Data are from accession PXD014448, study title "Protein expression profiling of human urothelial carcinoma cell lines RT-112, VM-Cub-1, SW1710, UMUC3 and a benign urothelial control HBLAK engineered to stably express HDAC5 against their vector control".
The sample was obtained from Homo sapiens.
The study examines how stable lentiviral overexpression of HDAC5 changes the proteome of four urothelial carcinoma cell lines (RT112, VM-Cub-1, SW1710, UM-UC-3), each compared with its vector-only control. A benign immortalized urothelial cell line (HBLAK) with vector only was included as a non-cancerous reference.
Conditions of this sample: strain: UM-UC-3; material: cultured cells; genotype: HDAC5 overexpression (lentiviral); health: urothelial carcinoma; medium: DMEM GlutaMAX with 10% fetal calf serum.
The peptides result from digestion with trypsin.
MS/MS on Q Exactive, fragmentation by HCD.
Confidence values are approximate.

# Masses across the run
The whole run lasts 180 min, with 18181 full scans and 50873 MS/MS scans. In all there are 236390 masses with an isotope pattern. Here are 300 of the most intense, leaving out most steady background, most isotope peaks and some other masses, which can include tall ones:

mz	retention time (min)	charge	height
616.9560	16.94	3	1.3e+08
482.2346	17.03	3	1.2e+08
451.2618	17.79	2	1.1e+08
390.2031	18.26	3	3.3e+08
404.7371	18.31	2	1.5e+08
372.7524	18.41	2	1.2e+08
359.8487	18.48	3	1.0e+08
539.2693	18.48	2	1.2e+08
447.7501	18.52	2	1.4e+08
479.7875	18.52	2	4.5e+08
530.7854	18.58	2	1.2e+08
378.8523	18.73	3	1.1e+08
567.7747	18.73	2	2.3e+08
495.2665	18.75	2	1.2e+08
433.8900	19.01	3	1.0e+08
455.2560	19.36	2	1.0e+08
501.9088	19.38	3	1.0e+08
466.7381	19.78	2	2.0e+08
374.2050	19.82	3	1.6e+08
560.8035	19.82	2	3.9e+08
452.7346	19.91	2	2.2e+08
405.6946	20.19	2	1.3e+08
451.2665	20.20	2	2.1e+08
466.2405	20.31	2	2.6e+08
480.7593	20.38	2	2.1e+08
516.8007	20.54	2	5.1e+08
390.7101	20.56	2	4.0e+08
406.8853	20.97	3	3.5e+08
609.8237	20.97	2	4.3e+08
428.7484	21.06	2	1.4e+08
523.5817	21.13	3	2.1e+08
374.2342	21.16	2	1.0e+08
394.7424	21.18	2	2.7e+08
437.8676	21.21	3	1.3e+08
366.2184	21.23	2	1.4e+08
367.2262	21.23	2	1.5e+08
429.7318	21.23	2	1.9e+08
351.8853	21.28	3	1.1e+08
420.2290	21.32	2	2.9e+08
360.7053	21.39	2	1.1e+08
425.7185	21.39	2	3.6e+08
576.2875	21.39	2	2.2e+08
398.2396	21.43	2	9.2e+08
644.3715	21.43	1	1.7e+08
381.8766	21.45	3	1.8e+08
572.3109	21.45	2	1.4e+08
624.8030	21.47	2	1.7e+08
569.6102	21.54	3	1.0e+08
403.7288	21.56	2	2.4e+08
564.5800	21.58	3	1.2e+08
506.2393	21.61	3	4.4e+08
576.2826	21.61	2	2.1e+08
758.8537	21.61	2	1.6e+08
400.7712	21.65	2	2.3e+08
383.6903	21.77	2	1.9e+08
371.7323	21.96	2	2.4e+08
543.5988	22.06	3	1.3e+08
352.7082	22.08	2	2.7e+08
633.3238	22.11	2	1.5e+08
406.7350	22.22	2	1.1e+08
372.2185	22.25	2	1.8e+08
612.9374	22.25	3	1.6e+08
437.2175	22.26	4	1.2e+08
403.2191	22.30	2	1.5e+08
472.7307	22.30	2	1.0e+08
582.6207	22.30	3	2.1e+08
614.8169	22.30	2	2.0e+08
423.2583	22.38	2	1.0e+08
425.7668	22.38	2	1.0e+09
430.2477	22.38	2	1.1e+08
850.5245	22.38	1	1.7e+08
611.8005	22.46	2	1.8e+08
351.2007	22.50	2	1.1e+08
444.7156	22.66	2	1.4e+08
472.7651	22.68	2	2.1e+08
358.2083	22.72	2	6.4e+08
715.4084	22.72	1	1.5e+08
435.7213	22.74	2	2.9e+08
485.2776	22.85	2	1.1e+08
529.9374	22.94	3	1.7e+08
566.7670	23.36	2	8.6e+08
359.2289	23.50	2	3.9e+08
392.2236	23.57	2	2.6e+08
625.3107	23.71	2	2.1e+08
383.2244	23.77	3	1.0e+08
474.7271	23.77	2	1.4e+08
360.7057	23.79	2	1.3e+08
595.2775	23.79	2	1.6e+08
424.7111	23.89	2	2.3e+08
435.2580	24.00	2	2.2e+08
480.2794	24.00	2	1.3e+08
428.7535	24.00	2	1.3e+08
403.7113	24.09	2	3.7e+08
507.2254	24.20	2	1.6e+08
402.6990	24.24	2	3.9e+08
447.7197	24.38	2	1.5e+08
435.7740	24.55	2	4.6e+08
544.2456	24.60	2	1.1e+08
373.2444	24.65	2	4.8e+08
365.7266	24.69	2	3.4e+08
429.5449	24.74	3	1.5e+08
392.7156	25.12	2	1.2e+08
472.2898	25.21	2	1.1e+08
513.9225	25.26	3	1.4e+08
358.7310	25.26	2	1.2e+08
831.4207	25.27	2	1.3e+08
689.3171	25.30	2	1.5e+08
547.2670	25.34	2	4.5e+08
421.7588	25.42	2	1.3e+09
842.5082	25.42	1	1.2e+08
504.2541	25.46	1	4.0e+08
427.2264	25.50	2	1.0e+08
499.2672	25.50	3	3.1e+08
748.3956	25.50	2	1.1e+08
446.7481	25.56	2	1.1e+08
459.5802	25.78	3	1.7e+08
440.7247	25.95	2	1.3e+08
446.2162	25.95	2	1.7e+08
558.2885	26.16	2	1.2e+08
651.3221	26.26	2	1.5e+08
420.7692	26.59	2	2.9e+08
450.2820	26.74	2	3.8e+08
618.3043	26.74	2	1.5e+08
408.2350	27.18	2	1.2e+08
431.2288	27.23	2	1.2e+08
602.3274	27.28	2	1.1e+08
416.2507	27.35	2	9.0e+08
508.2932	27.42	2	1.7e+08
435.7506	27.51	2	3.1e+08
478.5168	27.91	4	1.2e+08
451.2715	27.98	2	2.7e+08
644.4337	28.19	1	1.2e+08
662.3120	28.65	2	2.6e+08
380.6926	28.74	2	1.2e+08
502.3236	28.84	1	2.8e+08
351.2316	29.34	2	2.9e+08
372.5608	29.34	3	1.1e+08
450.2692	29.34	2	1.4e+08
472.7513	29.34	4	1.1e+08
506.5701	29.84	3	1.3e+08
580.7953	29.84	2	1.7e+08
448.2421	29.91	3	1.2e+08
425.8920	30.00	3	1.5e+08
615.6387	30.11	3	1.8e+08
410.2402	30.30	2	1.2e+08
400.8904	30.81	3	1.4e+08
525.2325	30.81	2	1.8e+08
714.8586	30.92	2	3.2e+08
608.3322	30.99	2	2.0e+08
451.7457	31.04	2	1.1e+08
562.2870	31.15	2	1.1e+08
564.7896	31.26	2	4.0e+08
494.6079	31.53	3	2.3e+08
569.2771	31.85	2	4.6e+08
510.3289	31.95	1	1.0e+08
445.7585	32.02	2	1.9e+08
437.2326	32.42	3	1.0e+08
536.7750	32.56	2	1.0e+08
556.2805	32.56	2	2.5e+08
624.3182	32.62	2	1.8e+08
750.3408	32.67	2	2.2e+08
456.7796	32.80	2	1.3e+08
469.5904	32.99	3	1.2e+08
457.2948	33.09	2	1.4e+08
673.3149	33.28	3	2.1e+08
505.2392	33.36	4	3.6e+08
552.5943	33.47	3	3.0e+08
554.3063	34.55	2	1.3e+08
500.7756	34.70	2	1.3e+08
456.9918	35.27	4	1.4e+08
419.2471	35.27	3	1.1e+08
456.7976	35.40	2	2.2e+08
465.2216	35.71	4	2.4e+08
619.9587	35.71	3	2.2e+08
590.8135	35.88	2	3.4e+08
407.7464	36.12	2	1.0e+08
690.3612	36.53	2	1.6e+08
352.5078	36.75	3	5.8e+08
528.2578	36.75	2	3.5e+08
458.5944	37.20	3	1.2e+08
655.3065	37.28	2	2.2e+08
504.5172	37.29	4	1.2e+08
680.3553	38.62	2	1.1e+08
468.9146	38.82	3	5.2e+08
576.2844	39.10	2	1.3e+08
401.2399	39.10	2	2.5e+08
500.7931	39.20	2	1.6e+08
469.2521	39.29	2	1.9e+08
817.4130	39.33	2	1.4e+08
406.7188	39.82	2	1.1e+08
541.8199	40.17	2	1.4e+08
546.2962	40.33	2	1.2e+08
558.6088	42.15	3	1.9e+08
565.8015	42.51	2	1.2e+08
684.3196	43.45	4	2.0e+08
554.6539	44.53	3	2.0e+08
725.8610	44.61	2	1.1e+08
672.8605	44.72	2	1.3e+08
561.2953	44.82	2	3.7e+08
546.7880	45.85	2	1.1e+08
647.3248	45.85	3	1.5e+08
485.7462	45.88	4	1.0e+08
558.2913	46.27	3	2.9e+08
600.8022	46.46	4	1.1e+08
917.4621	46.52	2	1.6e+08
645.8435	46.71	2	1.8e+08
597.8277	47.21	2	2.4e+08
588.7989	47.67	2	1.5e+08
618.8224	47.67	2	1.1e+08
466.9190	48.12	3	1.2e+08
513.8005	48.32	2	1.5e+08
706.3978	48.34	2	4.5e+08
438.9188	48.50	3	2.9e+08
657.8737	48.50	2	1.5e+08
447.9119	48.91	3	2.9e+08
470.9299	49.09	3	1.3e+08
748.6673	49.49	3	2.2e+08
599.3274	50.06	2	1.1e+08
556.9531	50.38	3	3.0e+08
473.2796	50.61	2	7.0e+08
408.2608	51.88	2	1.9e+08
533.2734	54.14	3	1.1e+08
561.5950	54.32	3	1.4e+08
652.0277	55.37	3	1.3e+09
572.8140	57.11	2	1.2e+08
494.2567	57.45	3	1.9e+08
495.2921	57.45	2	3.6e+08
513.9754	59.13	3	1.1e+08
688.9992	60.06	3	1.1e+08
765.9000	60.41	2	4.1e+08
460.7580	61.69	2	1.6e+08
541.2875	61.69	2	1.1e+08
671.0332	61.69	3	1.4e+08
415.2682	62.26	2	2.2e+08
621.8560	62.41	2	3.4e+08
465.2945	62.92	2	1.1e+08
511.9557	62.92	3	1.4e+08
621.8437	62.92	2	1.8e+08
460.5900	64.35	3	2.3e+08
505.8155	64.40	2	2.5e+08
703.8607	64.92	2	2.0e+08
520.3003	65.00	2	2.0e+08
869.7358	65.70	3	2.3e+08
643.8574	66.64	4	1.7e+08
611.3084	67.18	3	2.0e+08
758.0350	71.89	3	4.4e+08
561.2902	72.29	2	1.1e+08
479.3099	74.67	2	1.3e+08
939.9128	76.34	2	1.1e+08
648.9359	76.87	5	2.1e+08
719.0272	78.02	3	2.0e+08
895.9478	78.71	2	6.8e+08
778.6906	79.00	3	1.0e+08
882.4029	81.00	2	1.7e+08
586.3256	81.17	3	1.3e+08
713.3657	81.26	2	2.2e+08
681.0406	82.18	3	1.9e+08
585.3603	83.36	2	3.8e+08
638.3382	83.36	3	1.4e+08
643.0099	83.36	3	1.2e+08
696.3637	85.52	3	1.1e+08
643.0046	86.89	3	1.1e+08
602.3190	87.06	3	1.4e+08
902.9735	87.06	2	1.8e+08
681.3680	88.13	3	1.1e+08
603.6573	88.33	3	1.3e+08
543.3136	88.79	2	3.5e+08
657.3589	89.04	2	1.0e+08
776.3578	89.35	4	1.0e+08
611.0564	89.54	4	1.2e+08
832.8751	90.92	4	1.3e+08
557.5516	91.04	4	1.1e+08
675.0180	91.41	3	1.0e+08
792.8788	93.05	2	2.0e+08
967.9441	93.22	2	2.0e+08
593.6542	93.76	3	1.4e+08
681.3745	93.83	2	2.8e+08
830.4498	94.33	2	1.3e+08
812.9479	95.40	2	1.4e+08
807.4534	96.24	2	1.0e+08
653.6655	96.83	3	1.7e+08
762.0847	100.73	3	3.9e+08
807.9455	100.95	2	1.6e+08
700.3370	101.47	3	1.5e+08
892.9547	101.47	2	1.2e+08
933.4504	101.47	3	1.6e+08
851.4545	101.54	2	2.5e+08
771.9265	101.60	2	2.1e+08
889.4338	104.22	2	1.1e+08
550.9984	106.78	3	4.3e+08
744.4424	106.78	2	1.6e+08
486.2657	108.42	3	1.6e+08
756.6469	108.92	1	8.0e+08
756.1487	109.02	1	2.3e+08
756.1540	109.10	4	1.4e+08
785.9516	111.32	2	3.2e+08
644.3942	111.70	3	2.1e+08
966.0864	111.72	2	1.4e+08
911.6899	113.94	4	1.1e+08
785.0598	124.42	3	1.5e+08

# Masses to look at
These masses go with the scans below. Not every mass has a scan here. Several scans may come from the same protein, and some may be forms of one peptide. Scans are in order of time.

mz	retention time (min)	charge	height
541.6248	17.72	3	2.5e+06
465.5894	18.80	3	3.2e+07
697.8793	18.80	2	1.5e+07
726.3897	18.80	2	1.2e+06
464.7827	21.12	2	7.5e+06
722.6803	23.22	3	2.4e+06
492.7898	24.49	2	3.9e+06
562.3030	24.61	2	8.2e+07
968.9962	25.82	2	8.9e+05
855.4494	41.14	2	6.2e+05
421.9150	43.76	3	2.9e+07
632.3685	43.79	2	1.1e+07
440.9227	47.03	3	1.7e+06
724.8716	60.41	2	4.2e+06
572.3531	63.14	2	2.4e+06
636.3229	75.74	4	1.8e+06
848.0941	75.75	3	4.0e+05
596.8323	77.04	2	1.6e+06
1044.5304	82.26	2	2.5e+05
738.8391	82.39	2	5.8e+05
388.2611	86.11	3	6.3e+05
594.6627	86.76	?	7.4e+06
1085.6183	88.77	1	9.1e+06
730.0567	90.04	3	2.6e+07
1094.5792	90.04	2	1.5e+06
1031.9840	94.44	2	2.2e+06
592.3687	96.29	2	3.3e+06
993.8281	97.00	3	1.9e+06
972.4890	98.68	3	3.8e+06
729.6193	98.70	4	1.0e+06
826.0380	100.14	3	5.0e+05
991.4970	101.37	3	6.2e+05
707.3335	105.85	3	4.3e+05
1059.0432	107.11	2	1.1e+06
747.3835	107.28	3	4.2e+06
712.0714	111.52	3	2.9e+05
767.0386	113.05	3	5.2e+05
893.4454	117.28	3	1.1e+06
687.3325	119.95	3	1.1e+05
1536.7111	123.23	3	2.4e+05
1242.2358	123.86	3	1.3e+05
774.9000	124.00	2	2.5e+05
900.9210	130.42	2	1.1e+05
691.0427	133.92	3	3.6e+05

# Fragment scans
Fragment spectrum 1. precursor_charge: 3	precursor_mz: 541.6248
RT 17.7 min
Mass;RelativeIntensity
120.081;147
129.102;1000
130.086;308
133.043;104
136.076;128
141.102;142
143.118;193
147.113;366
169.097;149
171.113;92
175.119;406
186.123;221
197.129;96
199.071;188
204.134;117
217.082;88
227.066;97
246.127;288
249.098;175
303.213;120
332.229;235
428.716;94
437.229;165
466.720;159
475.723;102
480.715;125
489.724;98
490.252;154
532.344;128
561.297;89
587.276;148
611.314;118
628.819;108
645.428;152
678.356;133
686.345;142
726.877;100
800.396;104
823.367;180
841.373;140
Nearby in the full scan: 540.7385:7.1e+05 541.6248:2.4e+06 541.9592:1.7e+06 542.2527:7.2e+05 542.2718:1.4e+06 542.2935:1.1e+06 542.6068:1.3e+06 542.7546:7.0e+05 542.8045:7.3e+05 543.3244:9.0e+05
Match: EDSQRPGAHLTVK[+57.0215]K
P(correct): 40%
Alternatives: none of these 60%
Source protein: Heterogeneous nuclear ribonucleoprotein A1 (HNRNPA1, P09651) (or a close relative), if the peptide is right
What each peak is:
129.10  y1-H2O
130.09  y1-NH3
147.11  y1
217.08  a2
227.07  b2-H2O
332.23  y2
480.72  b9-H2O^2
489.72  b9^2
532.34  y4
645.43  y5
823.37  b8-H2O
841.37  b8

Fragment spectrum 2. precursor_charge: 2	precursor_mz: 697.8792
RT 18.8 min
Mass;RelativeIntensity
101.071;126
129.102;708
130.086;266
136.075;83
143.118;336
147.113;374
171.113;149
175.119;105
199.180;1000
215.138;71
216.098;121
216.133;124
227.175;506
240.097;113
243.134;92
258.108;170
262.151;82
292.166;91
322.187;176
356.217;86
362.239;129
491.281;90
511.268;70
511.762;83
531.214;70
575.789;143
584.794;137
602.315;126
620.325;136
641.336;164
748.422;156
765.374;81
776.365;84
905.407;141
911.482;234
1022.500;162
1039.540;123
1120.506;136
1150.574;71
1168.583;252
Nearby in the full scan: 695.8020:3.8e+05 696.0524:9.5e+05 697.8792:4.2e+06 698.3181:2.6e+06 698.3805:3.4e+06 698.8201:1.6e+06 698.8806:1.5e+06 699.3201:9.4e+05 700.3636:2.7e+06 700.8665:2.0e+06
Match: LLEQYKEESKK
P(correct): 99%
Source protein: Heterogeneous nuclear ribonucleoprotein U (HNRNPU, Q00839)
What each peak is:
101.07  Imm-Q
129.10  y1-H2O
130.09  y1-NH3
136.08  Imm-Y
147.11  y1
199.18  a2
215.14  internal-LE-CO
216.13  internal-SK
227.18  b2
240.10  internal-EQ-H2O
243.13  internal-LE
258.11  internal-EQ
292.17  internal-YK
356.22  b3
362.24  y3
491.28  y4
511.27  y8-H2O^2
511.76  y8-NH3^2
575.79  y9-H2O^2
584.79  y9^2
602.32  y5-H2O
620.33  y5
641.34  y10^2
748.42  y6
911.48  y7
1039.54  y8
1150.57  y9-H2O
1168.58  y9

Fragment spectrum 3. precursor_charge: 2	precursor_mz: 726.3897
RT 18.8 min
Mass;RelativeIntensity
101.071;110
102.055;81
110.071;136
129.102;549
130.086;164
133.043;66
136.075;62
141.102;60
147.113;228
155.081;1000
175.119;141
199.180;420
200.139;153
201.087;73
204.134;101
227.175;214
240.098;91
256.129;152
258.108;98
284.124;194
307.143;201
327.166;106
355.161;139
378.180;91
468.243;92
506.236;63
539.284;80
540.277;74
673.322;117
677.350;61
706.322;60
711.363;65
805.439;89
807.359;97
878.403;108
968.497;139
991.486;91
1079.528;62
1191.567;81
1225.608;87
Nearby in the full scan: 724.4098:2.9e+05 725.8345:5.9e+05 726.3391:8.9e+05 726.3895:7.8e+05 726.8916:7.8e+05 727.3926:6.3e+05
Match: LLEQYKEESK[+57.0215]K
P(correct): 45%
Alternatives: LLEQYKE[+57.0215]ESKK 15%; LLEQYKEE[+57.0215]SKK 15%; none of these 25%
The doubt is over which residue is modified.
Source protein: Heterogeneous nuclear ribonucleoprotein U (HNRNPU, Q00839), if the peptide is right
What each peak is for the first candidate:
101.07  Imm-Q
102.06  Imm-E
129.10  y1-H2O
130.09  y1-NH3
136.08  Imm-Y
147.11  y1
199.18  a2
227.18  b2
540.28  y8-NH3^2
677.35  y5
805.44  y6
968.50  y7
1079.53  y8-NH3
1225.61  y9

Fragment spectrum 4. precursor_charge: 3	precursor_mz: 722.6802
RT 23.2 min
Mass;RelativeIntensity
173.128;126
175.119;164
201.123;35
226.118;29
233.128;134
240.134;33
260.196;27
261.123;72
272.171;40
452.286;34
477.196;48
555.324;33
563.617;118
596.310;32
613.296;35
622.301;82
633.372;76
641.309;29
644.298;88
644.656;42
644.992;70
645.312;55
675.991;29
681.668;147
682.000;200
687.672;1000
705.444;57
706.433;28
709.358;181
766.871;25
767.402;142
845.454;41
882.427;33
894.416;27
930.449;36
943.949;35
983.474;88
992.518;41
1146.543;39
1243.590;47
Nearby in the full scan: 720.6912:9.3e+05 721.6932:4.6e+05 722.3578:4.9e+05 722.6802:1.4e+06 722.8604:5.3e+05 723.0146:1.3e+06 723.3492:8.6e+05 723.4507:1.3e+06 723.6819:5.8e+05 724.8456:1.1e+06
Match: EKDRDPEAQFEM[+57.0215]PYVVR
P(correct): 35%
Alternatives: none of these 65%
Source protein: Protein arginine N-methyltransferase 5 (PRMT5, O14744), if the peptide is right
What each peak is:
175.12  y1
240.13  b2-H2O
613.30  y9^2
633.37  y5
644.30  b5

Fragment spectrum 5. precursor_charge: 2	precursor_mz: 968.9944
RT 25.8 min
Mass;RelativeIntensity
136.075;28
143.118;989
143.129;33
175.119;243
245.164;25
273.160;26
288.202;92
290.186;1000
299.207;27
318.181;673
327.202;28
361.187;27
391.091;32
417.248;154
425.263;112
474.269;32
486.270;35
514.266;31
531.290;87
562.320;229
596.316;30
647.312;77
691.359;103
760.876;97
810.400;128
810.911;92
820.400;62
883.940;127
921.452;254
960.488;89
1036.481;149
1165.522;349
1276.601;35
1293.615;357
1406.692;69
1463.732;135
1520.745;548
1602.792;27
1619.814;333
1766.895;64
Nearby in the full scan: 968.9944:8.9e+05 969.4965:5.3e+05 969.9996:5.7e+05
Match: [+57.0215]-IFVGGIKEDTEEHHLR
P(correct): 45%
Alternatives: [+57.0215]-LFVGGIKEDTEEHHLR 45%; none of these 10%
The sequence fits with Ile and with Leu.
Source protein: Heterogeneous nuclear ribonucleoprotein A1 (HNRNPA1, P09651) (or a close relative)
What each peak is for the first candidate:
143.12  a1
175.12  y1
288.20  y2
290.19  a2
299.21  internal-GIK
318.18  b2
327.20  internal-VGGI
361.19  internal-FVGG
417.25  b3
425.26  y3
474.27  b4
531.29  b5
562.32  y4
647.31  y10^2
691.36  y5
760.88  y13^2
810.40  y14^2
820.40  y6
883.94  y15^2
921.45  y7
960.49  prec-NH3^2
1036.48  y8
1165.52  y9
1276.60  y10-NH3
1293.62  y10
1406.69  y11
1463.73  y12
1520.75  y13
1602.79  y14-NH3
1619.81  y14
1766.90  y15

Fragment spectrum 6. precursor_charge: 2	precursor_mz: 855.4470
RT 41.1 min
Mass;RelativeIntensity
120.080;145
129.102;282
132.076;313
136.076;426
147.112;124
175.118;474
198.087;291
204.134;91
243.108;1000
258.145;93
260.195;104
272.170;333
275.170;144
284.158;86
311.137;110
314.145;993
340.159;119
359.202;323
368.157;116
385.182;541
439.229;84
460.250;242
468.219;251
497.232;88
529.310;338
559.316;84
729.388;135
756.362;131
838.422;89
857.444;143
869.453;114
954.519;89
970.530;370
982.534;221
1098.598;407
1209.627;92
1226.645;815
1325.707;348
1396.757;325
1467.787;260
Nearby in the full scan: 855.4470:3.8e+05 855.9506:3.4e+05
Match: [+57.0215]-GQAAVQQLQAEGLSPR
P(correct): 65%
Alternatives: none of these 35%
Source protein: Carbonyl reductase [NADPH] 1 (CBR1, P16152) (or a close relative), if the peptide is right
What each peak is:
175.12  y1
243.11  b2
258.15  internal-GLS
272.17  y2
314.15  b3
359.20  y3
368.16  b4-NH3
385.18  b4
529.31  y5
729.39  y7
857.44  y8
970.53  y9
1098.60  y10
1209.63  y11-NH3
1226.65  y11
1325.71  y12
1396.76  y13
1467.79  y14

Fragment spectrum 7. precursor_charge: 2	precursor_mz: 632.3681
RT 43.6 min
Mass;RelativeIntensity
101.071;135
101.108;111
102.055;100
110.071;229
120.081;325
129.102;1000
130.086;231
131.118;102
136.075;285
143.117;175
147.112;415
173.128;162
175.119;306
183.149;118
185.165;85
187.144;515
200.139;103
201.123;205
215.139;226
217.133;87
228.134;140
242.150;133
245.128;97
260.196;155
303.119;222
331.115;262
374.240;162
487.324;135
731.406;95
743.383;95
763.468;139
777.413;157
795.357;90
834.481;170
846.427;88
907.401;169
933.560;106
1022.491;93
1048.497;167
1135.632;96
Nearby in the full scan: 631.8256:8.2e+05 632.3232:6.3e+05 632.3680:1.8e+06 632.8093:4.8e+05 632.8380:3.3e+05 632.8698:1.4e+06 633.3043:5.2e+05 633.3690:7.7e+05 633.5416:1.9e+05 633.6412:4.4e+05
Match: KSDGIYIINLK
P(correct): 99%
Source protein: Small ribosomal subunit protein uS2 (RPSA, P08865) (or a close relative)
What each peak is:
101.11  a1
129.10  y1-H2O
130.09  y1-NH3
136.08  Imm-Y
147.11  y1
260.20  y2
374.24  y3
487.32  y4
763.47  y6
777.41  b7
1135.63  y10

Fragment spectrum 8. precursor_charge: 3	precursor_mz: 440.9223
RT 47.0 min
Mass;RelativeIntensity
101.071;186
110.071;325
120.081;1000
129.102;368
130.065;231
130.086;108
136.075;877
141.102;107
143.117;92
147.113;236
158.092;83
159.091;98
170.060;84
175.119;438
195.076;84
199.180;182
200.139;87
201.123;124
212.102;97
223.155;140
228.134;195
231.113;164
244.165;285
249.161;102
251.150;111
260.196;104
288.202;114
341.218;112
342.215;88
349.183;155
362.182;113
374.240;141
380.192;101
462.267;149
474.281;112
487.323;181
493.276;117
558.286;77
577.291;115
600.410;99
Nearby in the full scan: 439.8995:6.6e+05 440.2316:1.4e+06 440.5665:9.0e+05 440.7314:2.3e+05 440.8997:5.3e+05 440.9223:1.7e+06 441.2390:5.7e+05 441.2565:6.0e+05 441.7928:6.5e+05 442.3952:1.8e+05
Match: [+57.0215]-KSDGIYIINLK
P(correct): 45%
Alternatives: KSD[+57.0215]GIYIINLK 5%; K[+57.0215]SDGIYIINLK 5%; none of these 45%
The doubt is over which residue is modified.
Source protein: Small ribosomal subunit protein uS2 (RPSA, P08865) (or a close relative), if the peptide is right
What each peak is for the first candidate:
129.10  y1-H2O
130.09  y1-NH3
136.08  Imm-Y
147.11  y1
244.17  y4^2
260.20  y2
341.22  internal-IIN
374.24  y3
487.32  y4
558.29  b5
600.41  y5

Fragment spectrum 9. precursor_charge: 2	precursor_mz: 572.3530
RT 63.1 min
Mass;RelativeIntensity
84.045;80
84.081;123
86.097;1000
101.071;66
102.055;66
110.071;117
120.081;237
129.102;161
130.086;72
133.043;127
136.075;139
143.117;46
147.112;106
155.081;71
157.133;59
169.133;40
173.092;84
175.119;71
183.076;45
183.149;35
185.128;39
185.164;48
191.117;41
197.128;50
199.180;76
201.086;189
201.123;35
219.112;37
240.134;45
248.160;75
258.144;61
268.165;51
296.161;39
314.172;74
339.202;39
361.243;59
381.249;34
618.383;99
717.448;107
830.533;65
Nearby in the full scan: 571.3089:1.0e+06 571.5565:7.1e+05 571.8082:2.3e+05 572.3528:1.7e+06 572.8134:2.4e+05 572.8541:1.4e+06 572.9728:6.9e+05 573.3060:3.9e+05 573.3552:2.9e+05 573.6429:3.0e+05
Match: EAIIVGSIITK
P(correct): 99%
Source protein: Bystin (BYSL, Q13895)
What each peak is:
84.05  Imm-E-H2O
84.08  Imm-K-NH3
86.10  Imm-L/I
102.06  a1
129.10  y1-H2O
130.09  y1-NH3
147.11  y1
157.13  internal-AI-CO
173.09  a2
183.08  b2-H2O
185.13  internal-AI
201.09  b2
201.12  internal-SI
240.13  internal-GSI-H2O
248.16  y2
258.14  internal-GSI
296.16  b3-H2O
314.17  b3
361.24  y3
618.38  y6
717.45  y7
830.53  y8

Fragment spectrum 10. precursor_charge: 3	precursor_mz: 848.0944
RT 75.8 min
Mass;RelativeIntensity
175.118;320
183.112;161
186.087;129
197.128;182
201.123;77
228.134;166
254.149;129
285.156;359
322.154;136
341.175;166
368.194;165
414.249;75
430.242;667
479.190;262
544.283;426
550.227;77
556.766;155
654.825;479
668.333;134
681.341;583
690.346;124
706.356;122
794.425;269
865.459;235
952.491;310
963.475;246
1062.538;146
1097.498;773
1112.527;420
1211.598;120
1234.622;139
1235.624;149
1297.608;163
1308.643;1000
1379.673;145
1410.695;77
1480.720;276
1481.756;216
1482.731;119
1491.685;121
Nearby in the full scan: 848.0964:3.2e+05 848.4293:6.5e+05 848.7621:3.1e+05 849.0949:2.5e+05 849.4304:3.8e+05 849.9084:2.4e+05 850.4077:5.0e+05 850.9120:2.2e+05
Match: KVWYEWAVTAPVC[+57.0215]SAIHNPTGR
P(correct): 99%
Source protein: Protein arginine N-methyltransferase 5 (PRMT5, O14744)
What each peak is:
175.12  y1
183.11  internal-VT-H2O
197.13  internal-PV
201.12  internal-VT
341.18  y6^2
414.25  b3
430.24  y4
479.19  internal-WYE
544.28  y5
550.23  internal-YEWA
556.77  y10^2
654.83  y12^2
681.34  y6
690.35  y13^2
706.36  b5
794.43  y7
865.46  y8
952.49  y9
963.48  b7
1062.54  b8
1112.53  y10
1211.60  y11
1234.62  b10
1235.62  b10 iso1
1308.64  y12
1379.67  y13
1480.72  y14

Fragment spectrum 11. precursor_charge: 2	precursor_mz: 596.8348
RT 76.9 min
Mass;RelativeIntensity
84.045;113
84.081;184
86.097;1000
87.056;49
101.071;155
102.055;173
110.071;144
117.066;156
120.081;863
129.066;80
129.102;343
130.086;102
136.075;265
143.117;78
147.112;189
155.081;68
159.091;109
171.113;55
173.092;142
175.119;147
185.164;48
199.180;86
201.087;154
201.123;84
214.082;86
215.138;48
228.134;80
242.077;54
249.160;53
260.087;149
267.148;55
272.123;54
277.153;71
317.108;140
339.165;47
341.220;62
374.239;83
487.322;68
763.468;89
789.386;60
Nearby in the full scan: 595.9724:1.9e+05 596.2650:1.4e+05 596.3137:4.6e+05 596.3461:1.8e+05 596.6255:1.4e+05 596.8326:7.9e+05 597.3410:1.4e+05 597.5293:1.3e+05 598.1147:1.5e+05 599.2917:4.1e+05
Against scan 7, this peptide measures about 71.07 Da lighter. Recurring here: that scan's y1, y3, y4 and y6.
Match: [+57.0215]-SDGIYIINLK
P(correct): 70%
Alternatives: none of these 30%
Source protein: Small ribosomal subunit protein uS2 (RPSA, P08865) (or a close relative), if the peptide is right
What each peak is:
84.08  Imm-K-NH3
86.10  Imm-L/I
87.06  Imm-N
117.07  a1
129.10  y1-H2O
130.09  y1-NH3
136.08  Imm-Y
147.11  y1
242.08  b2-H2O
260.09  b2
317.11  b3
341.22  internal-IIN
374.24  y3
487.32  y4
763.47  y6

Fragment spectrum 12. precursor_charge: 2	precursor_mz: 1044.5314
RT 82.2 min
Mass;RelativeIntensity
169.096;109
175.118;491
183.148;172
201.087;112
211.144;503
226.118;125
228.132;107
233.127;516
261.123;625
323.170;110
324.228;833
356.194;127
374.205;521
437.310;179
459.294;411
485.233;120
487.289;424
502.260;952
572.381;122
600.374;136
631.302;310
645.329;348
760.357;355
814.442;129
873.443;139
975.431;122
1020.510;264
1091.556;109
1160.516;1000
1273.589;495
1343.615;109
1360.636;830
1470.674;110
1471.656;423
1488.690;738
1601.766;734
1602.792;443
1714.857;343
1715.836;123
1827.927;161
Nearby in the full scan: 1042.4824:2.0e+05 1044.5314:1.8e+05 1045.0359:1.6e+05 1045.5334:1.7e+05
Match: YPLLLQSIGQNTEEPTER
P(correct): 99%
Source protein: Rho guanine nucleotide exchange factor 1 (ARHGEF1, Q92888)
What each peak is:
175.12  y1
183.15  internal-PL-CO
211.14  internal-PL
233.13  a2
261.12  b2
324.23  internal-PLL
356.19  b3-H2O
374.21  b3
437.31  internal-PLLL
459.29  a4
485.23  y4-NH3
487.29  b4
502.26  y4
572.38  a5
600.37  b5
631.30  y5
975.43  y8
1160.52  y10
1273.59  y11
1343.62  y12-NH3
1360.64  y12
1470.67  y13-H2O
1471.66  y13-NH3
1488.69  y13
1601.77  y14
1714.86  y15
1827.93  y16

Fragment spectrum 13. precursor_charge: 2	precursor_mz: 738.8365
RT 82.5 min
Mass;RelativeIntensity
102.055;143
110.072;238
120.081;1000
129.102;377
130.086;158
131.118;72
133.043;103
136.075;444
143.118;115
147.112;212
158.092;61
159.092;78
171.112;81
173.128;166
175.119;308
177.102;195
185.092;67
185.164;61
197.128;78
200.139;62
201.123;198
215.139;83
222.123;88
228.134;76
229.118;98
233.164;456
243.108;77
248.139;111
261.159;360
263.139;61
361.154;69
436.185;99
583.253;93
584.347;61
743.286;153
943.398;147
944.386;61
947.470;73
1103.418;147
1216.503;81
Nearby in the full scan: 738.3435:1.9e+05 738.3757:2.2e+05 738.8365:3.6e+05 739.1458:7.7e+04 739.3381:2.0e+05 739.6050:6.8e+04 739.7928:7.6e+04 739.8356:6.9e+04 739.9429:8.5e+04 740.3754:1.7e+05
Match: LFLC[+57.0215]SIC[+57.0215]FC[+57.0215]EK
P(correct): 99%
Source protein: E3 ubiquitin-protein ligase RNF14 (RNF14, Q9UBS8)
What each peak is:
102.06  Imm-E
120.08  Imm-F
129.10  y1-H2O
130.09  y1-NH3
133.04  Imm-C(cam)
147.11  y1
173.13  internal-SI-CO
201.12  internal-SI
233.16  a2
261.16  b2
361.15  internal-LC[+57.0215]S
436.19  y3
583.25  y4
743.29  y5
943.40  y7
1103.42  y8
1216.50  y9

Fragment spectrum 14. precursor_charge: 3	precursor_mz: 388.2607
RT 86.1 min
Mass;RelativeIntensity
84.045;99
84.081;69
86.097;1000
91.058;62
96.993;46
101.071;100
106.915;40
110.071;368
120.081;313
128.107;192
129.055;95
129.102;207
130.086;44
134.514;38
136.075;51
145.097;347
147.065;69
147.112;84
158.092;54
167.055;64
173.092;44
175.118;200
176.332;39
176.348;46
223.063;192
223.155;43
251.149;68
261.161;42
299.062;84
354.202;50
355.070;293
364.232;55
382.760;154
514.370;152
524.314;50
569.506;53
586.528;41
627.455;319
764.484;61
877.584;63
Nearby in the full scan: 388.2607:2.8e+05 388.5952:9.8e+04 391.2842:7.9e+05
Match: TALLHLLLLR
P(correct): 99%
Source protein: Inositol 1,4,5-trisphosphate receptor-interacting protein (ITPRIP, Q8IWB1)
What each peak is:
86.10  Imm-L/I
110.07  Imm-H
145.10  a2
158.09  y1-NH3
173.09  b2
175.12  y1
223.16  internal-LH-CO
251.15  internal-LH
364.23  internal-LLH
382.76  y6^2
514.37  y4
627.46  y5

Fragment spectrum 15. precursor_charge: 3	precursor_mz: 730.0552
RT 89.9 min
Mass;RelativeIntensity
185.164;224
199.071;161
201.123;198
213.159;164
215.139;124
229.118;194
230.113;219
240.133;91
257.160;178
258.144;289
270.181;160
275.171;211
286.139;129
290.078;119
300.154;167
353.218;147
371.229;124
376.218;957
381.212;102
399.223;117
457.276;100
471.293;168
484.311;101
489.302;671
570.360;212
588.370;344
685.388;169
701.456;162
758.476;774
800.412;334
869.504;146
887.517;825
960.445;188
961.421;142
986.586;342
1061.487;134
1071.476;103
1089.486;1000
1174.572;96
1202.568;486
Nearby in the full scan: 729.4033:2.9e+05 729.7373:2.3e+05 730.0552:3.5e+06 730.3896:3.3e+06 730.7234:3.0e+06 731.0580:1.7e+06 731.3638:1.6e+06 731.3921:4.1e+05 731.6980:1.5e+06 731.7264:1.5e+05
Match: KLGGTIDDC[+57.0215]ELVEGLVLTQK
P(correct): 99%
Source protein: T-complex protein 1 subunit delta (CCT4, P50991)
What each peak is:
185.16  internal-LV-CO
201.12  internal-ID-CO
213.16  internal-LV
215.14  internal-TI
229.12  internal-ID
230.11  internal-TQ
257.16  y2-H2O
258.14  y2-NH3
270.18  internal-GLV
275.17  y2
286.14  internal-VEG
290.08  internal-C[+57.0215]E
300.15  internal-EGL
371.23  y7-NH3^2
376.22  y3
399.22  internal-LVEG
457.28  b5
471.29  y4-H2O
489.30  y4
570.36  b6
588.37  y5
685.39  b7
701.46  y6
758.48  y7
800.41  b8
869.50  y8-H2O
887.52  y8
960.45  b9
986.59  y9
1061.49  a10
1071.48  b10-H2O
1089.49  b10
1174.57  a11
1202.57  b11

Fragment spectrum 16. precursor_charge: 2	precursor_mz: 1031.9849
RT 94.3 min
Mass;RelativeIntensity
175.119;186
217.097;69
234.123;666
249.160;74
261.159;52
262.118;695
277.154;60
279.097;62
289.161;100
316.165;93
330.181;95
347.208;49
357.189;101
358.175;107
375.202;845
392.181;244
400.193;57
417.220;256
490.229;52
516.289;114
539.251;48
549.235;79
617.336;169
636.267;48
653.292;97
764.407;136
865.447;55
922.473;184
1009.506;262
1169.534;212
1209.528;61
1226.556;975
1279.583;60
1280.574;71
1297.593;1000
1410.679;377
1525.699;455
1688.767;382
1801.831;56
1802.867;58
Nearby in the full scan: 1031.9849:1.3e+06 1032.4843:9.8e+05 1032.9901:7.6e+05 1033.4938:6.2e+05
Match: NFLYDIAGC[+57.0215]SGTFTVQNR
P(correct): 99%
Source protein: GMP synthase [glutamine-hydrolyzing] (GMPS, P49915)
What each peak is:
175.12  y1
234.12  a2
249.16  internal-LY-CO
261.16  internal-FL
262.12  b2
277.15  internal-LY
279.10  internal-YD
289.16  y2
347.21  a3
357.19  b3-H2O
358.18  b3-NH3
375.20  b3
392.18  internal-LYD
400.19  y3-NH3
417.22  y3
516.29  y4
539.25  internal-FLYD
617.34  y5
636.27  b5-NH3
653.29  b5
764.41  y6
865.45  y7
922.47  y8
1009.51  y9
1169.53  y10
1209.53  y11-NH3
1226.56  y11
1279.58  y12-H2O
1280.57  y12-NH3
1297.59  y12
1410.68  y13
1525.70  y14
1688.77  y15

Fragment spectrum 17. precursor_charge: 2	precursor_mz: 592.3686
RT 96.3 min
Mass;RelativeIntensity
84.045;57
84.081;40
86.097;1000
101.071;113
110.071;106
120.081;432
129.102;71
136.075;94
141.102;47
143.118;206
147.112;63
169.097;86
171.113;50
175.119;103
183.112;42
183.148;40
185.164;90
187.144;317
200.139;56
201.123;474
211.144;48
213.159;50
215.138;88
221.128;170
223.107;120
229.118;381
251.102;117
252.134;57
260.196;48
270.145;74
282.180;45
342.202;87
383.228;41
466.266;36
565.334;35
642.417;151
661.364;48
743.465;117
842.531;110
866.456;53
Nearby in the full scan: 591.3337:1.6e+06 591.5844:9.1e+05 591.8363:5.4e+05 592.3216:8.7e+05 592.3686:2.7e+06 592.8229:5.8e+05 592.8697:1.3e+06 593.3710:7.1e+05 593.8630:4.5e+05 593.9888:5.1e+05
Match: DLIVTPATILK
P(correct): 99%
Source protein: Branched-chain-amino-acid aminotransferase, cytosolic (BCAT1, P54687)
What each peak is:
84.08  Imm-K-NH3
86.10  Imm-L/I
129.10  y1-H2O
141.10  internal-PA-CO
147.11  y1
169.10  internal-PA
185.16  internal-IV-CO
187.14  internal-TI-CO
201.12  a2
213.16  internal-IV
215.14  internal-TI
229.12  b2
252.13  internal-TPA-H2O
260.20  y2
270.15  internal-TPA
342.20  b3
383.23  internal-PATI
642.42  y6
743.47  y7
842.53  y8

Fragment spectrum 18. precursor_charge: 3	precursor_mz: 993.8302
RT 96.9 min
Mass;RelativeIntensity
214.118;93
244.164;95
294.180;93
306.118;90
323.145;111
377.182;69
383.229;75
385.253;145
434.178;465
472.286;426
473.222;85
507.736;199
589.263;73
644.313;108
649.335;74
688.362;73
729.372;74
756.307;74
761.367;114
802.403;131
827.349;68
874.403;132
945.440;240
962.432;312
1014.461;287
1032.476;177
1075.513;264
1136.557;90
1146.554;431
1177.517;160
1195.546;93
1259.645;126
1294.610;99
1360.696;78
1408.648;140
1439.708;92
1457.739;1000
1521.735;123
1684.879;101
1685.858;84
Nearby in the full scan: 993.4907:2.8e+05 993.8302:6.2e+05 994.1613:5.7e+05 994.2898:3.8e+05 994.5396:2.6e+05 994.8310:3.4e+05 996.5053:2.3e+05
Match: ADHQPLTEASYVN[-17.0265]LPTIALC[+57.0215]NTDSPLR
P(correct): 35%
Alternatives: none of these 65%
Source protein: Small ribosomal subunit protein uS2 (RPSA, P08865) (or a close relative), if the peptide is right
What each peak is:
306.12  b3-H2O
383.23  internal-PTIA
385.25  y3
434.18  b4-H2O
472.29  y4
473.22  b9-H2O^2
644.31  b6-H2O
688.36  y6
729.37  y13^2
802.40  y7
874.40  b8-H2O
945.44  b9-H2O
962.43  y8
1032.48  b10-H2O
1075.51  y9
1146.55  y10
1259.65  y11
1294.61  b12-H2O
1360.70  y12
1457.74  y13

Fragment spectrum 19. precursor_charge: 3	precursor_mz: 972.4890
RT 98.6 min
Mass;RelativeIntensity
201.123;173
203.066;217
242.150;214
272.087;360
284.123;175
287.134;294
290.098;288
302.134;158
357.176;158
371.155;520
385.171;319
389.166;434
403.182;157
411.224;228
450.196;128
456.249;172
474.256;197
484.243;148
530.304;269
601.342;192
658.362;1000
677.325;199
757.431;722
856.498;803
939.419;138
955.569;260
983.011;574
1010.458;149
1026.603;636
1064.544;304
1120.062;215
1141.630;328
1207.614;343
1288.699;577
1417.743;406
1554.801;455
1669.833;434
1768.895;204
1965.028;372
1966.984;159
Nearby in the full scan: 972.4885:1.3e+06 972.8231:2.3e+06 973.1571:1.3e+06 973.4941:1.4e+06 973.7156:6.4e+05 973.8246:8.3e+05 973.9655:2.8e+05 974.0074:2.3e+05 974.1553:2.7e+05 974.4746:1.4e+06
Match: VSDSISAQYPVVDHEFDAVVVGAGGAGLR
P(correct): 99%
Source protein: Succinate dehydrogenase [ubiquinone] flavoprotein subunit, mitochondrial (SDHA, P31040)
What each peak is:
201.12  internal-SI
203.07  internal-SD
242.15  internal-AGL
272.09  internal-SDS-H2O
284.12  b3-H2O
287.13  internal-SAQ
290.10  internal-SDS
302.13  b3
371.16  b4-H2O
389.17  b4
403.18  internal-SDSI
411.22  internal-PVVD
450.20  internal-SAQY
484.24  b5-H2O
530.30  y6
601.34  y7
658.36  y8
677.33  internal-PVVDHE
757.43  y9
856.50  y10
955.57  y11
983.01  y20^2
1026.60  y12
1064.54  y21^2
1120.06  y22-NH3^2
1141.63  y13
1207.61  y24^2
1288.70  y14
1417.74  y15
1554.80  y16
1669.83  y17
1768.90  y18
1965.03  y20

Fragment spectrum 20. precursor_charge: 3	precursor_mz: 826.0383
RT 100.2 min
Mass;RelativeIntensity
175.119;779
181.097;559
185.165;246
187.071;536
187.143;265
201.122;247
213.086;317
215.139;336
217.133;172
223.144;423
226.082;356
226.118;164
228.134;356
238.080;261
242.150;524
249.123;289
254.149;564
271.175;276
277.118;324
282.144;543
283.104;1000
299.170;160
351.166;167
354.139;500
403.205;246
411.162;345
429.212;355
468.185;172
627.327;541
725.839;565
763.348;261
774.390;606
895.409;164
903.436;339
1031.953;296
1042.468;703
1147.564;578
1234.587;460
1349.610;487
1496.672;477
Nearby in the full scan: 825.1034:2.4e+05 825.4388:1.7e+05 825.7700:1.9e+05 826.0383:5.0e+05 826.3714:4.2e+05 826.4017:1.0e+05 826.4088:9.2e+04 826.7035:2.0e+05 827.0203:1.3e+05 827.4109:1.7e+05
Match: EGLNGGGGGGSHFDSPFEFGFTFR
P(correct): 90%
Source protein: DnaJ homolog subfamily B member 6 (DNAJB6, O75190)
What each peak is:
175.12  y1
187.07  b2
282.14  b3-H2O
627.33  y5
774.39  y6
903.44  y7
1031.95  y20^2
1147.56  y9
1234.59  y10
1349.61  y11
1496.67  y12

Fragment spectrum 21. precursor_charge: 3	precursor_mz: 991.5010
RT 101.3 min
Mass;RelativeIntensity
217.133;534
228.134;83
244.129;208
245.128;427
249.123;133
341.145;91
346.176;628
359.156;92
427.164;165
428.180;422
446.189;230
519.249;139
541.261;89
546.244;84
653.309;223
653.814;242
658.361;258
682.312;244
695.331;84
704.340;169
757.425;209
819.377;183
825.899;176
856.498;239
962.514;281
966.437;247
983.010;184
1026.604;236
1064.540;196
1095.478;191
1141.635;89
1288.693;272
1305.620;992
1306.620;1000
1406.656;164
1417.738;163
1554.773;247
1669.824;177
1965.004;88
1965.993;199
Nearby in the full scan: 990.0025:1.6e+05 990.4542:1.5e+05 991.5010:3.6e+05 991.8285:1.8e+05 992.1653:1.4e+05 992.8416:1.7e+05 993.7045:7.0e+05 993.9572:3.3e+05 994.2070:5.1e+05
Relative to scan 19, this peptide measures about 57.04 Da heavier. Recurring here: scan 19's y12, y13, y14, y15, y17, y20, y20^2 and y21^2.
Match: [+57.0215]-VSDSISAQYPVVDHEFDAVVVGAGGAGLR
P(correct): 70%
Alternatives: none of these 30%
Source protein: Succinate dehydrogenase [ubiquinone] flavoprotein subunit, mitochondrial (SDHA, P31040), if the peptide is right
What each peak is:
228.13  internal-VGA
244.13  b2
341.15  b3-H2O
359.16  b3
428.18  b4-H2O
446.19  b4
541.26  b5-H2O
658.36  y8
757.43  y9
856.50  y10
983.01  y20^2
1026.60  y12
1064.54  y21^2
1141.64  y13
1288.69  y14
1305.62  b26-H2O^2
1417.74  y15
1669.82  y17
1965.00  y20
1965.99  y20 iso1

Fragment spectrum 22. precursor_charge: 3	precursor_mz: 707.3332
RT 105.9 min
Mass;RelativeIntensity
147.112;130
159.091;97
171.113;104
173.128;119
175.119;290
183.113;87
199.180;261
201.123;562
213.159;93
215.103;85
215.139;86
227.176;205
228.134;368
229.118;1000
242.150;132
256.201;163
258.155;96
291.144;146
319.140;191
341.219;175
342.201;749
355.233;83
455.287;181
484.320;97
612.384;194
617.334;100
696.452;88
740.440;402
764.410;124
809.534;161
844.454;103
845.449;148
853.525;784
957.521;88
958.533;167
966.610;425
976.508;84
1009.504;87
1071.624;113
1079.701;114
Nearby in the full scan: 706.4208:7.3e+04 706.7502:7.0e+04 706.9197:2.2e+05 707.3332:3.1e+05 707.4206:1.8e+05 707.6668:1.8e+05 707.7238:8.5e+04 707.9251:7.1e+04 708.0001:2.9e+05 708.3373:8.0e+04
Match: [+57.0215]-NFLYDIAGC[+57.0215]SGTFTVQNR
P(correct): 35%
Alternatives: none of these 65%
Source protein: GMP synthase [glutamine-hydrolyzing] (GMPS, P49915), if the peptide is right
What each peak is:
175.12  y1
291.14  a2
319.14  b2
617.33  y5
764.41  y6
1009.50  y9

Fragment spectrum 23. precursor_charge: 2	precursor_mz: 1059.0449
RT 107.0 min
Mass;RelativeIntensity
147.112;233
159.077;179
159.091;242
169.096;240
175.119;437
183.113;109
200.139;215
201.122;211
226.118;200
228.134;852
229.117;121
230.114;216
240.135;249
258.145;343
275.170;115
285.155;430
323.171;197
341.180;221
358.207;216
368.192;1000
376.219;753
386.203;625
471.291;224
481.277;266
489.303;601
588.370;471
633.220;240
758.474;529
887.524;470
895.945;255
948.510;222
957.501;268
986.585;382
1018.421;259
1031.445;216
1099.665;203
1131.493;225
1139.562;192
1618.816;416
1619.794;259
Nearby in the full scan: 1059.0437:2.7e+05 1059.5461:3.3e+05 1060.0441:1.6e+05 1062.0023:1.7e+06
Compared with scan 15, this peptide measures about 71.07 Da lighter. The peaks in common include scan 15's y2, y3, y4, y5, y7, y8 and y9. Moved by the same mass: scan 15's b5 to 386.20 (b4 here), b10 to 1018.42 (b9 here), b11 to 1131.49 (b10 here).
Match: [+57.0215]-LGGTIDDC[+57.0215]ELVEGLVLTQK
P(correct): 75%
Alternatives: none of these 25%
Source protein: T-complex protein 1 subunit delta (CCT4, P50991), if the peptide is right
What each peak is:
147.11  y1
159.08  internal-GT
200.14  a2
201.12  internal-ID-CO
228.13  b2
229.12  internal-ID
230.11  internal-TQ
258.15  y2-NH3
275.17  y2
285.16  b3
358.21  y3-H2O
368.19  b4-H2O
376.22  y3
386.20  b4
471.29  y4-H2O
481.28  b5-H2O
489.30  y4
588.37  y5
758.47  y7
887.52  y8
986.59  y9
1018.42  b9
1099.67  y10
1131.49  b10
1618.82  y14

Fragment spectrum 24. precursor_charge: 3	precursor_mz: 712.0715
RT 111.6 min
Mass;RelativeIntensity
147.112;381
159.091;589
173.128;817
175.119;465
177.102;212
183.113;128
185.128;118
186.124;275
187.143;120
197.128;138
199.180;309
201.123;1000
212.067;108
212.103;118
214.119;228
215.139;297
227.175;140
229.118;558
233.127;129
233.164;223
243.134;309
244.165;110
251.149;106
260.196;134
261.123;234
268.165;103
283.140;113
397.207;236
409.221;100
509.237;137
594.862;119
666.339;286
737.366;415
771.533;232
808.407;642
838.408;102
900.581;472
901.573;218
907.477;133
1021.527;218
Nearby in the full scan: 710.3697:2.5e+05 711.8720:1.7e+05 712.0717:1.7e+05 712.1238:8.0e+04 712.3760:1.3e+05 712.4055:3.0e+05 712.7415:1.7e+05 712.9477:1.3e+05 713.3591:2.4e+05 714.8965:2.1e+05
Match: SALHWAAAVNNVEATLLLLK
P(correct): 99%
Source protein: Neurogenic locus notch homolog protein 2 (NOTCH2, Q04721)
What each peak is:
147.11  y1
159.09  Imm-W
187.14  y3^2
214.12  internal-AAA
244.17  a3
260.20  y2
409.22  b4
666.34  b6
737.37  b7
771.53  y7
808.41  b8
900.58  y8
907.48  b9
1021.53  b10

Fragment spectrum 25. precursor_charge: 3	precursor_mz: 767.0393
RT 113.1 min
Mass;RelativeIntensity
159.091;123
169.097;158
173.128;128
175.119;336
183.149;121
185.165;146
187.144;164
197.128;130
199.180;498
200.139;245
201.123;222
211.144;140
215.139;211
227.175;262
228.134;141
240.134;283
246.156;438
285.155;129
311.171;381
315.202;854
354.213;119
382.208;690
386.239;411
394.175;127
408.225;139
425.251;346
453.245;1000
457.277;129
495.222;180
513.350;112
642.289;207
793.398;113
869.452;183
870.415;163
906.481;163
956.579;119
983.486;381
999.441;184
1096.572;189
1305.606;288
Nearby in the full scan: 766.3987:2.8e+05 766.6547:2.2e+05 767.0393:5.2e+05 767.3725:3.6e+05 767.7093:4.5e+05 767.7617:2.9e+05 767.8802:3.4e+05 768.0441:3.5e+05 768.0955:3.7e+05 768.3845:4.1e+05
Match: [+57.0215]-LALMLNDMELVEDIFTSC[+57.0215]K
P(correct): 15%
Alternatives: LALM[+57.0215]LNDMELVEDIFTSC[+57.0215]K 5%; LALMLNDM[+57.0215]ELVEDIFTSC[+57.0215]K 5%; none of these 75%
The doubt is over which residue is modified.
Source protein: 26S proteasome non-ATPase regulatory subunit 2 (PSMD2, Q13200), if the peptide is right
What each peak is for the first candidate:
394.18  y3
495.22  y4
642.29  y5
999.44  y8

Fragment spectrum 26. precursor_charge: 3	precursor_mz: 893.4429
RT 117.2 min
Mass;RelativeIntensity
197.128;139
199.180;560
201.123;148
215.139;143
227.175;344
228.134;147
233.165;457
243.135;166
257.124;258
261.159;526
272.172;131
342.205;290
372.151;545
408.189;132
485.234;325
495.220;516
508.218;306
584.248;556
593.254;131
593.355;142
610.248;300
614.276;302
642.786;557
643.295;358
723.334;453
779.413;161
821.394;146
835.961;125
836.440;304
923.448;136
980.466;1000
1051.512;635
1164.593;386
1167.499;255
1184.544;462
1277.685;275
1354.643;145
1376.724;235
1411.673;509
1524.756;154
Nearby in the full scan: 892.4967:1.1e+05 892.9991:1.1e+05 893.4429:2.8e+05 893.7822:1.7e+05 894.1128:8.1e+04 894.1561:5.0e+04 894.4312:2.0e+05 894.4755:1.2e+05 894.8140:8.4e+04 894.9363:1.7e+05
Match: [+57.0215]-AQDIEAGDGTTSVVIIAGSLLDSC[+57.0215]TK
P(correct): 70%
Alternatives: none of these 30%
Source protein: T-complex protein 1 subunit delta (CCT4, P50991), if the peptide is right
What each peak is:
199.18  internal-II-CO
201.12  internal-SL
215.14  internal-IE-CO
227.18  internal-II
243.14  internal-IE
257.12  b2
372.15  b3
408.19  y3
485.23  b4
495.22  y4
610.25  y5
614.28  b5
723.33  y6
923.45  y8
980.47  y9
1051.51  y10
1164.59  y11
1277.69  y12
1376.72  y13

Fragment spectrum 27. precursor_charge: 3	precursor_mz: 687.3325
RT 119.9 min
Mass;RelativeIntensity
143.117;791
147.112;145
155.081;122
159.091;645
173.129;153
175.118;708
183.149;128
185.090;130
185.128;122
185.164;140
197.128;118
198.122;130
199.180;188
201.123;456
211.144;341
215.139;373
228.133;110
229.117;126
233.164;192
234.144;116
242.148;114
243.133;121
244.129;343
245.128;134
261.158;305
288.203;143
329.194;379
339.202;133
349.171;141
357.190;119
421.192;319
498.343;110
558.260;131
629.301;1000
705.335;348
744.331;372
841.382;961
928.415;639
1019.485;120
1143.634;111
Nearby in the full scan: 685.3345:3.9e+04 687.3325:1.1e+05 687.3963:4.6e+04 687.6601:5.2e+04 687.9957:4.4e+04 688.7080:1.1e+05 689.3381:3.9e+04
Match: [+57.0215]-LWSNFWGALSPDGYYAR
P(correct): 40%
Alternatives: none of these 60%
Source protein: Procollagen-lysine,2-oxoglutarate 5-dioxygenase 2 (PLOD2, O00469), if the peptide is right
What each peak is:
143.12  a1
159.09  Imm-W
173.13  internal-LS-CO
175.12  y1
185.09  internal-SP
185.13  internal-AL
201.12  internal-LS
242.15  internal-GAL
329.19  a2
357.19  b2
421.19  y7^2
558.26  b4
629.30  y5
705.34  b5
744.33  y6
841.38  y7
928.42  y8
1019.49  b8

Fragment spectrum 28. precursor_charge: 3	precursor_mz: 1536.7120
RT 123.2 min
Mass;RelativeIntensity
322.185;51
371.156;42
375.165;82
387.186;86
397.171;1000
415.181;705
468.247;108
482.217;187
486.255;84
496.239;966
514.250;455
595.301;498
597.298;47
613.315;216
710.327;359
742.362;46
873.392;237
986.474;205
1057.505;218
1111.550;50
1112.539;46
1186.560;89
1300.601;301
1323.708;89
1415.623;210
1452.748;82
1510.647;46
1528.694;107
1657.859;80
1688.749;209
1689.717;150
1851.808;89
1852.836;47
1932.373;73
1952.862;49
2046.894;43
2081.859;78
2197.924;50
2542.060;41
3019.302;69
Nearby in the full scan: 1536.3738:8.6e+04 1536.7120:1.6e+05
Match: VSDTVVEPYNATLSIHQLVENTDETYC[+57.0215]IDNEALYDIC[+57.0215]FR via the M+1 peak
P(correct): 40%
Alternatives: VSDTVVEPYNATLSIHQLVEN[+0.9840]TDETYC[+57.0215]IDNEALYDIC[+57.0215]FR 30%; VSDTVVEPYN[+0.9840]ATLSIHQLVENTDETYC[+57.0215]IDNEALYDIC[+57.0215]FR 5%; none of these 25%
Source protein: Tubulin beta-3 chain (TUBB3, Q13509), if the peptide is right
What each peak is for the first candidate:
322.19  y2
375.17  internal-PYN
482.22  y3
595.30  y4
710.33  y5
873.39  y6
986.47  y7
1057.51  y8
1186.56  y9
1300.60  y10
1415.62  y11
1528.69  y12
1688.75  y13
1851.81  y14
1952.86  y15
2081.86  y16

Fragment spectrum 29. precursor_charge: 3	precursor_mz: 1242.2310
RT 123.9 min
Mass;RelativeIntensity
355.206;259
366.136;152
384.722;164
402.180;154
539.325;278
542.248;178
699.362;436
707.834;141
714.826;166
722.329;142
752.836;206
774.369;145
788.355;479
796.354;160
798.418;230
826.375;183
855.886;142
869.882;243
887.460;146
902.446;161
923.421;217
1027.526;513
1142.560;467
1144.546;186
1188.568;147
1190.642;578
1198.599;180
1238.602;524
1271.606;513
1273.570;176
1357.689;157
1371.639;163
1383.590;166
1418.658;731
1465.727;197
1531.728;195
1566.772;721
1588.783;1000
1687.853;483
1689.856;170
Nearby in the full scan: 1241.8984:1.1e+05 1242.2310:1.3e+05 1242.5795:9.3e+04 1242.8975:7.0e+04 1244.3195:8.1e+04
Match: none found

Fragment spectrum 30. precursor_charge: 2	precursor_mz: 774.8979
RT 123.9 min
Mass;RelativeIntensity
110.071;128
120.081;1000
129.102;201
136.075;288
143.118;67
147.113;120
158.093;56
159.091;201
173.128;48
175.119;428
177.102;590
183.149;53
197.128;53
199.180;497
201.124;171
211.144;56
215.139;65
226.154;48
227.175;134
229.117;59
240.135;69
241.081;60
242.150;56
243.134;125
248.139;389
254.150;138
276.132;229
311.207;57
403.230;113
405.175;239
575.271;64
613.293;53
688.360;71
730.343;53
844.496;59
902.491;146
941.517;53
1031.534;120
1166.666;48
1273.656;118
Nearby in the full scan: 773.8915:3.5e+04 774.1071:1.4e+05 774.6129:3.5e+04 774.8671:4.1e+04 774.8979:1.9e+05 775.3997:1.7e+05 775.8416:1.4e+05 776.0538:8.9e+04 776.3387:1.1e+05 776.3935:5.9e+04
Match: [+57.0215]-FAELETILGDIDR
P(correct): 70%
Alternatives: none of these 30%
Source protein: Crooked neck-like protein 1 (CRNKL1, Q9BZJ0), if the peptide is right
What each peak is:
120.08  Imm-F
158.09  y1-NH3
175.12  y1
177.10  a1
197.13  internal-TI-H2O
199.18  internal-IL-CO
201.12  internal-DI-CO
215.14  internal-TI
227.18  internal-IL
229.12  internal-DI
243.13  internal-EL
248.14  a2
276.13  b2
403.23  y3
405.18  b3
575.27  y5
688.36  y6
730.34  b6-H2O
902.49  y8
1031.53  b9
1273.66  y11

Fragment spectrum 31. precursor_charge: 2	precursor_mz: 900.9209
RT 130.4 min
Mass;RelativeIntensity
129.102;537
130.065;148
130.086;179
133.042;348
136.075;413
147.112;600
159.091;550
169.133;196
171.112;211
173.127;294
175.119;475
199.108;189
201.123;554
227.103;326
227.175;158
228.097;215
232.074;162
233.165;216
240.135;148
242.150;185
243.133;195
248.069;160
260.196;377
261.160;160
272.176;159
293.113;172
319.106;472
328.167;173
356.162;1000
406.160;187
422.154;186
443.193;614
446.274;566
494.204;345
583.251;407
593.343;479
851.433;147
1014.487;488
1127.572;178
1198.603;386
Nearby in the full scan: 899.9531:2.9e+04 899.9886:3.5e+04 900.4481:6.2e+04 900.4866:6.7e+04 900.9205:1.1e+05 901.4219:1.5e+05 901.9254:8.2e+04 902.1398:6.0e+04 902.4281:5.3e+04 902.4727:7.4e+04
Match: C[+39.9949]VISC[+57.0215]ALYEEFWIK
P(correct): 70%
Alternatives: none of these 30%
Source protein: Pre-mRNA-processing factor 39 (PRPF39, Q86UA1), if the peptide is right
What each peak is:
129.10  y1-H2O
130.09  y1-NH3
133.04  Imm-C(cam)
136.08  Imm-Y
147.11  y1
159.09  Imm-W
173.13  internal-IS-CO
201.12  internal-IS
232.07  internal-C[+57.0215]A
248.07  internal-SC[+57.0215]
260.20  y2
293.11  internal-YE
319.11  internal-SC[+57.0215]A
328.17  a3
356.16  b3
406.16  internal-EEF
422.15  internal-YEE
443.19  b4
446.27  y3
593.34  y4
851.43  y6
1014.49  y7
1127.57  y8
1198.60  y9

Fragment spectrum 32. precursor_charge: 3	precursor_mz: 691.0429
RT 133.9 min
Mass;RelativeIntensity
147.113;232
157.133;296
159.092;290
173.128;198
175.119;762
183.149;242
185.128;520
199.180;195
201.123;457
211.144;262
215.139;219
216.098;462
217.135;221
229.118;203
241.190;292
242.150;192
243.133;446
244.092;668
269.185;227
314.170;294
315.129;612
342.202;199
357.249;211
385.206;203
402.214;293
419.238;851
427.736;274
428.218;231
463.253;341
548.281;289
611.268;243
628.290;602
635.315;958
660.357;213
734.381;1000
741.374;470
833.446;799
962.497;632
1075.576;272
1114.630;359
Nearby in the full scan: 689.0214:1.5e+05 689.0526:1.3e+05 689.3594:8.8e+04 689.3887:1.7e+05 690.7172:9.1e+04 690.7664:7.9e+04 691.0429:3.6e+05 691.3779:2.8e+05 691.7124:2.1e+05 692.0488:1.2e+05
Match: [+57.0215]-GEAIEAILAALEVVSEPFR
P(correct): 70%
Alternatives: none of these 30%
Source protein: 26S proteasome non-ATPase regulatory subunit 2 (PSMD2, Q13200), if the peptide is right
What each peak is:
157.13  internal-AI-CO
175.12  y1
185.13  internal-AI
201.12  internal-EV-CO
215.14  internal-IE-CO
216.10  a2
229.12  internal-EV
243.13  internal-IE
244.09  b2
314.17  internal-EAI
315.13  b3
342.20  internal-LEV
385.21  internal-AIEA
402.21  y3-NH3
419.24  y3
428.22  b4
548.28  y4
628.29  b6
635.32  y5
734.38  y6
741.37  b7
833.45  y7
962.50  y8
1075.58  y9

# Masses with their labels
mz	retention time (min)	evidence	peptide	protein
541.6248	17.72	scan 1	EDSQRPGAHLTVK[+57.0215]K (only a guess)	HNRNPA1 (or a close relative), if the peptide is right
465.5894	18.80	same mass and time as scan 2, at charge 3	LLEQYKEESKK	HNRNPU
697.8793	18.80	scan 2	LLEQYKEESKK	HNRNPU
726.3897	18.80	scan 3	LLEQYKEESK[+57.0215]K (only a guess)	HNRNPU, if the peptide is right
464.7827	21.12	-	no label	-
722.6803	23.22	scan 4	EKDRDPEAQFEM[+57.0215]PYVVR (only a guess)	PRMT5, if the peptide is right
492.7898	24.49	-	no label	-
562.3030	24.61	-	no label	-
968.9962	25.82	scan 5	[+57.0215]-IFVGGIKEDTEEHHLR (I or L uncertain)	HNRNPA1 (or a close relative)
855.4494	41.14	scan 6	[+57.0215]-GQAAVQQLQAEGLSPR (uncertain)	CBR1 (or a close relative), if the peptide is right
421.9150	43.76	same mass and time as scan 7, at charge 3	KSDGIYIINLK	RPSA (or a close relative)
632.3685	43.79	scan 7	KSDGIYIINLK	RPSA (or a close relative)
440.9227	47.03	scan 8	[+57.0215]-KSDGIYIINLK (only a guess)	RPSA (or a close relative), if the peptide is right
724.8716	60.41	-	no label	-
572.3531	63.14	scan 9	EAIIVGSIITK	BYSL
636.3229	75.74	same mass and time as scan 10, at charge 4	KVWYEWAVTAPVC[+57.0215]SAIHNPTGR	PRMT5
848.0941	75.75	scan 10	KVWYEWAVTAPVC[+57.0215]SAIHNPTGR	PRMT5
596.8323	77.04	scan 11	[+57.0215]-SDGIYIINLK (uncertain)	RPSA (or a close relative), if the peptide is right
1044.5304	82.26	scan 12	YPLLLQSIGQNTEEPTER	ARHGEF1
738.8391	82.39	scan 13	LFLC[+57.0215]SIC[+57.0215]FC[+57.0215]EK	RNF14
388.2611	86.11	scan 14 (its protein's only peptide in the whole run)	TALLHLLLLR	ITPRIP (rests on one peptide)
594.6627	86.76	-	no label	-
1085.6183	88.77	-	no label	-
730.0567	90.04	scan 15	KLGGTIDDC[+57.0215]ELVEGLVLTQK	CCT4
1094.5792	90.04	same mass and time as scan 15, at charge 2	KLGGTIDDC[+57.0215]ELVEGLVLTQK	CCT4
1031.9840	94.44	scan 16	NFLYDIAGC[+57.0215]SGTFTVQNR	GMPS
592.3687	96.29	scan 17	DLIVTPATILK	BCAT1
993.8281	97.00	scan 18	ADHQPLTEASYVN[-17.0265]LPTIALC[+57.0215]NTDSPLR (only a guess)	RPSA (or a close relative), if the peptide is right
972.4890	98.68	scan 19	VSDSISAQYPVVDHEFDAVVVGAGGAGLR	SDHA
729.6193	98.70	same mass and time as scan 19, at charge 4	VSDSISAQYPVVDHEFDAVVVGAGGAGLR	SDHA
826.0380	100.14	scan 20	EGLNGGGGGGSHFDSPFEFGFTFR	DNAJB6
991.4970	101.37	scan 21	[+57.0215]-VSDSISAQYPVVDHEFDAVVVGAGGAGLR (uncertain)	SDHA, if the peptide is right
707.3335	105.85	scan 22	[+57.0215]-NFLYDIAGC[+57.0215]SGTFTVQNR (only a guess)	GMPS, if the peptide is right
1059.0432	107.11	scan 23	[+57.0215]-LGGTIDDC[+57.0215]ELVEGLVLTQK (uncertain)	CCT4, if the peptide is right
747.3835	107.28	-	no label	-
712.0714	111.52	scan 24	SALHWAAAVNNVEATLLLLK	NOTCH2
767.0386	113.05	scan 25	[+57.0215]-LALMLNDMELVEDIFTSC[+57.0215]K (only a guess)	PSMD2, if the peptide is right
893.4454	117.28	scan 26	[+57.0215]-AQDIEAGDGTTSVVIIAGSLLDSC[+57.0215]TK (uncertain)	CCT4, if the peptide is right
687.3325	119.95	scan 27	[+57.0215]-LWSNFWGALSPDGYYAR (only a guess)	PLOD2, if the peptide is right
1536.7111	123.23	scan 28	VSDTVVEPYNATLSIHQLVENTDETYC[+57.0215]IDNEALYDIC[+57.0215]FR via the M+1 peak (only a guess)	TUBB3, if the peptide is right
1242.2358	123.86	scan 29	no label	-
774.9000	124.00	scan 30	[+57.0215]-FAELETILGDIDR (uncertain)	CRNKL1, if the peptide is right
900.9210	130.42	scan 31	C[+39.9949]VISC[+57.0215]ALYEEFWIK (uncertain)	PRPF39, if the peptide is right
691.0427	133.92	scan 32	[+57.0215]-GEAIEAILAALEVVSEPFR (uncertain)	PSMD2, if the peptide is right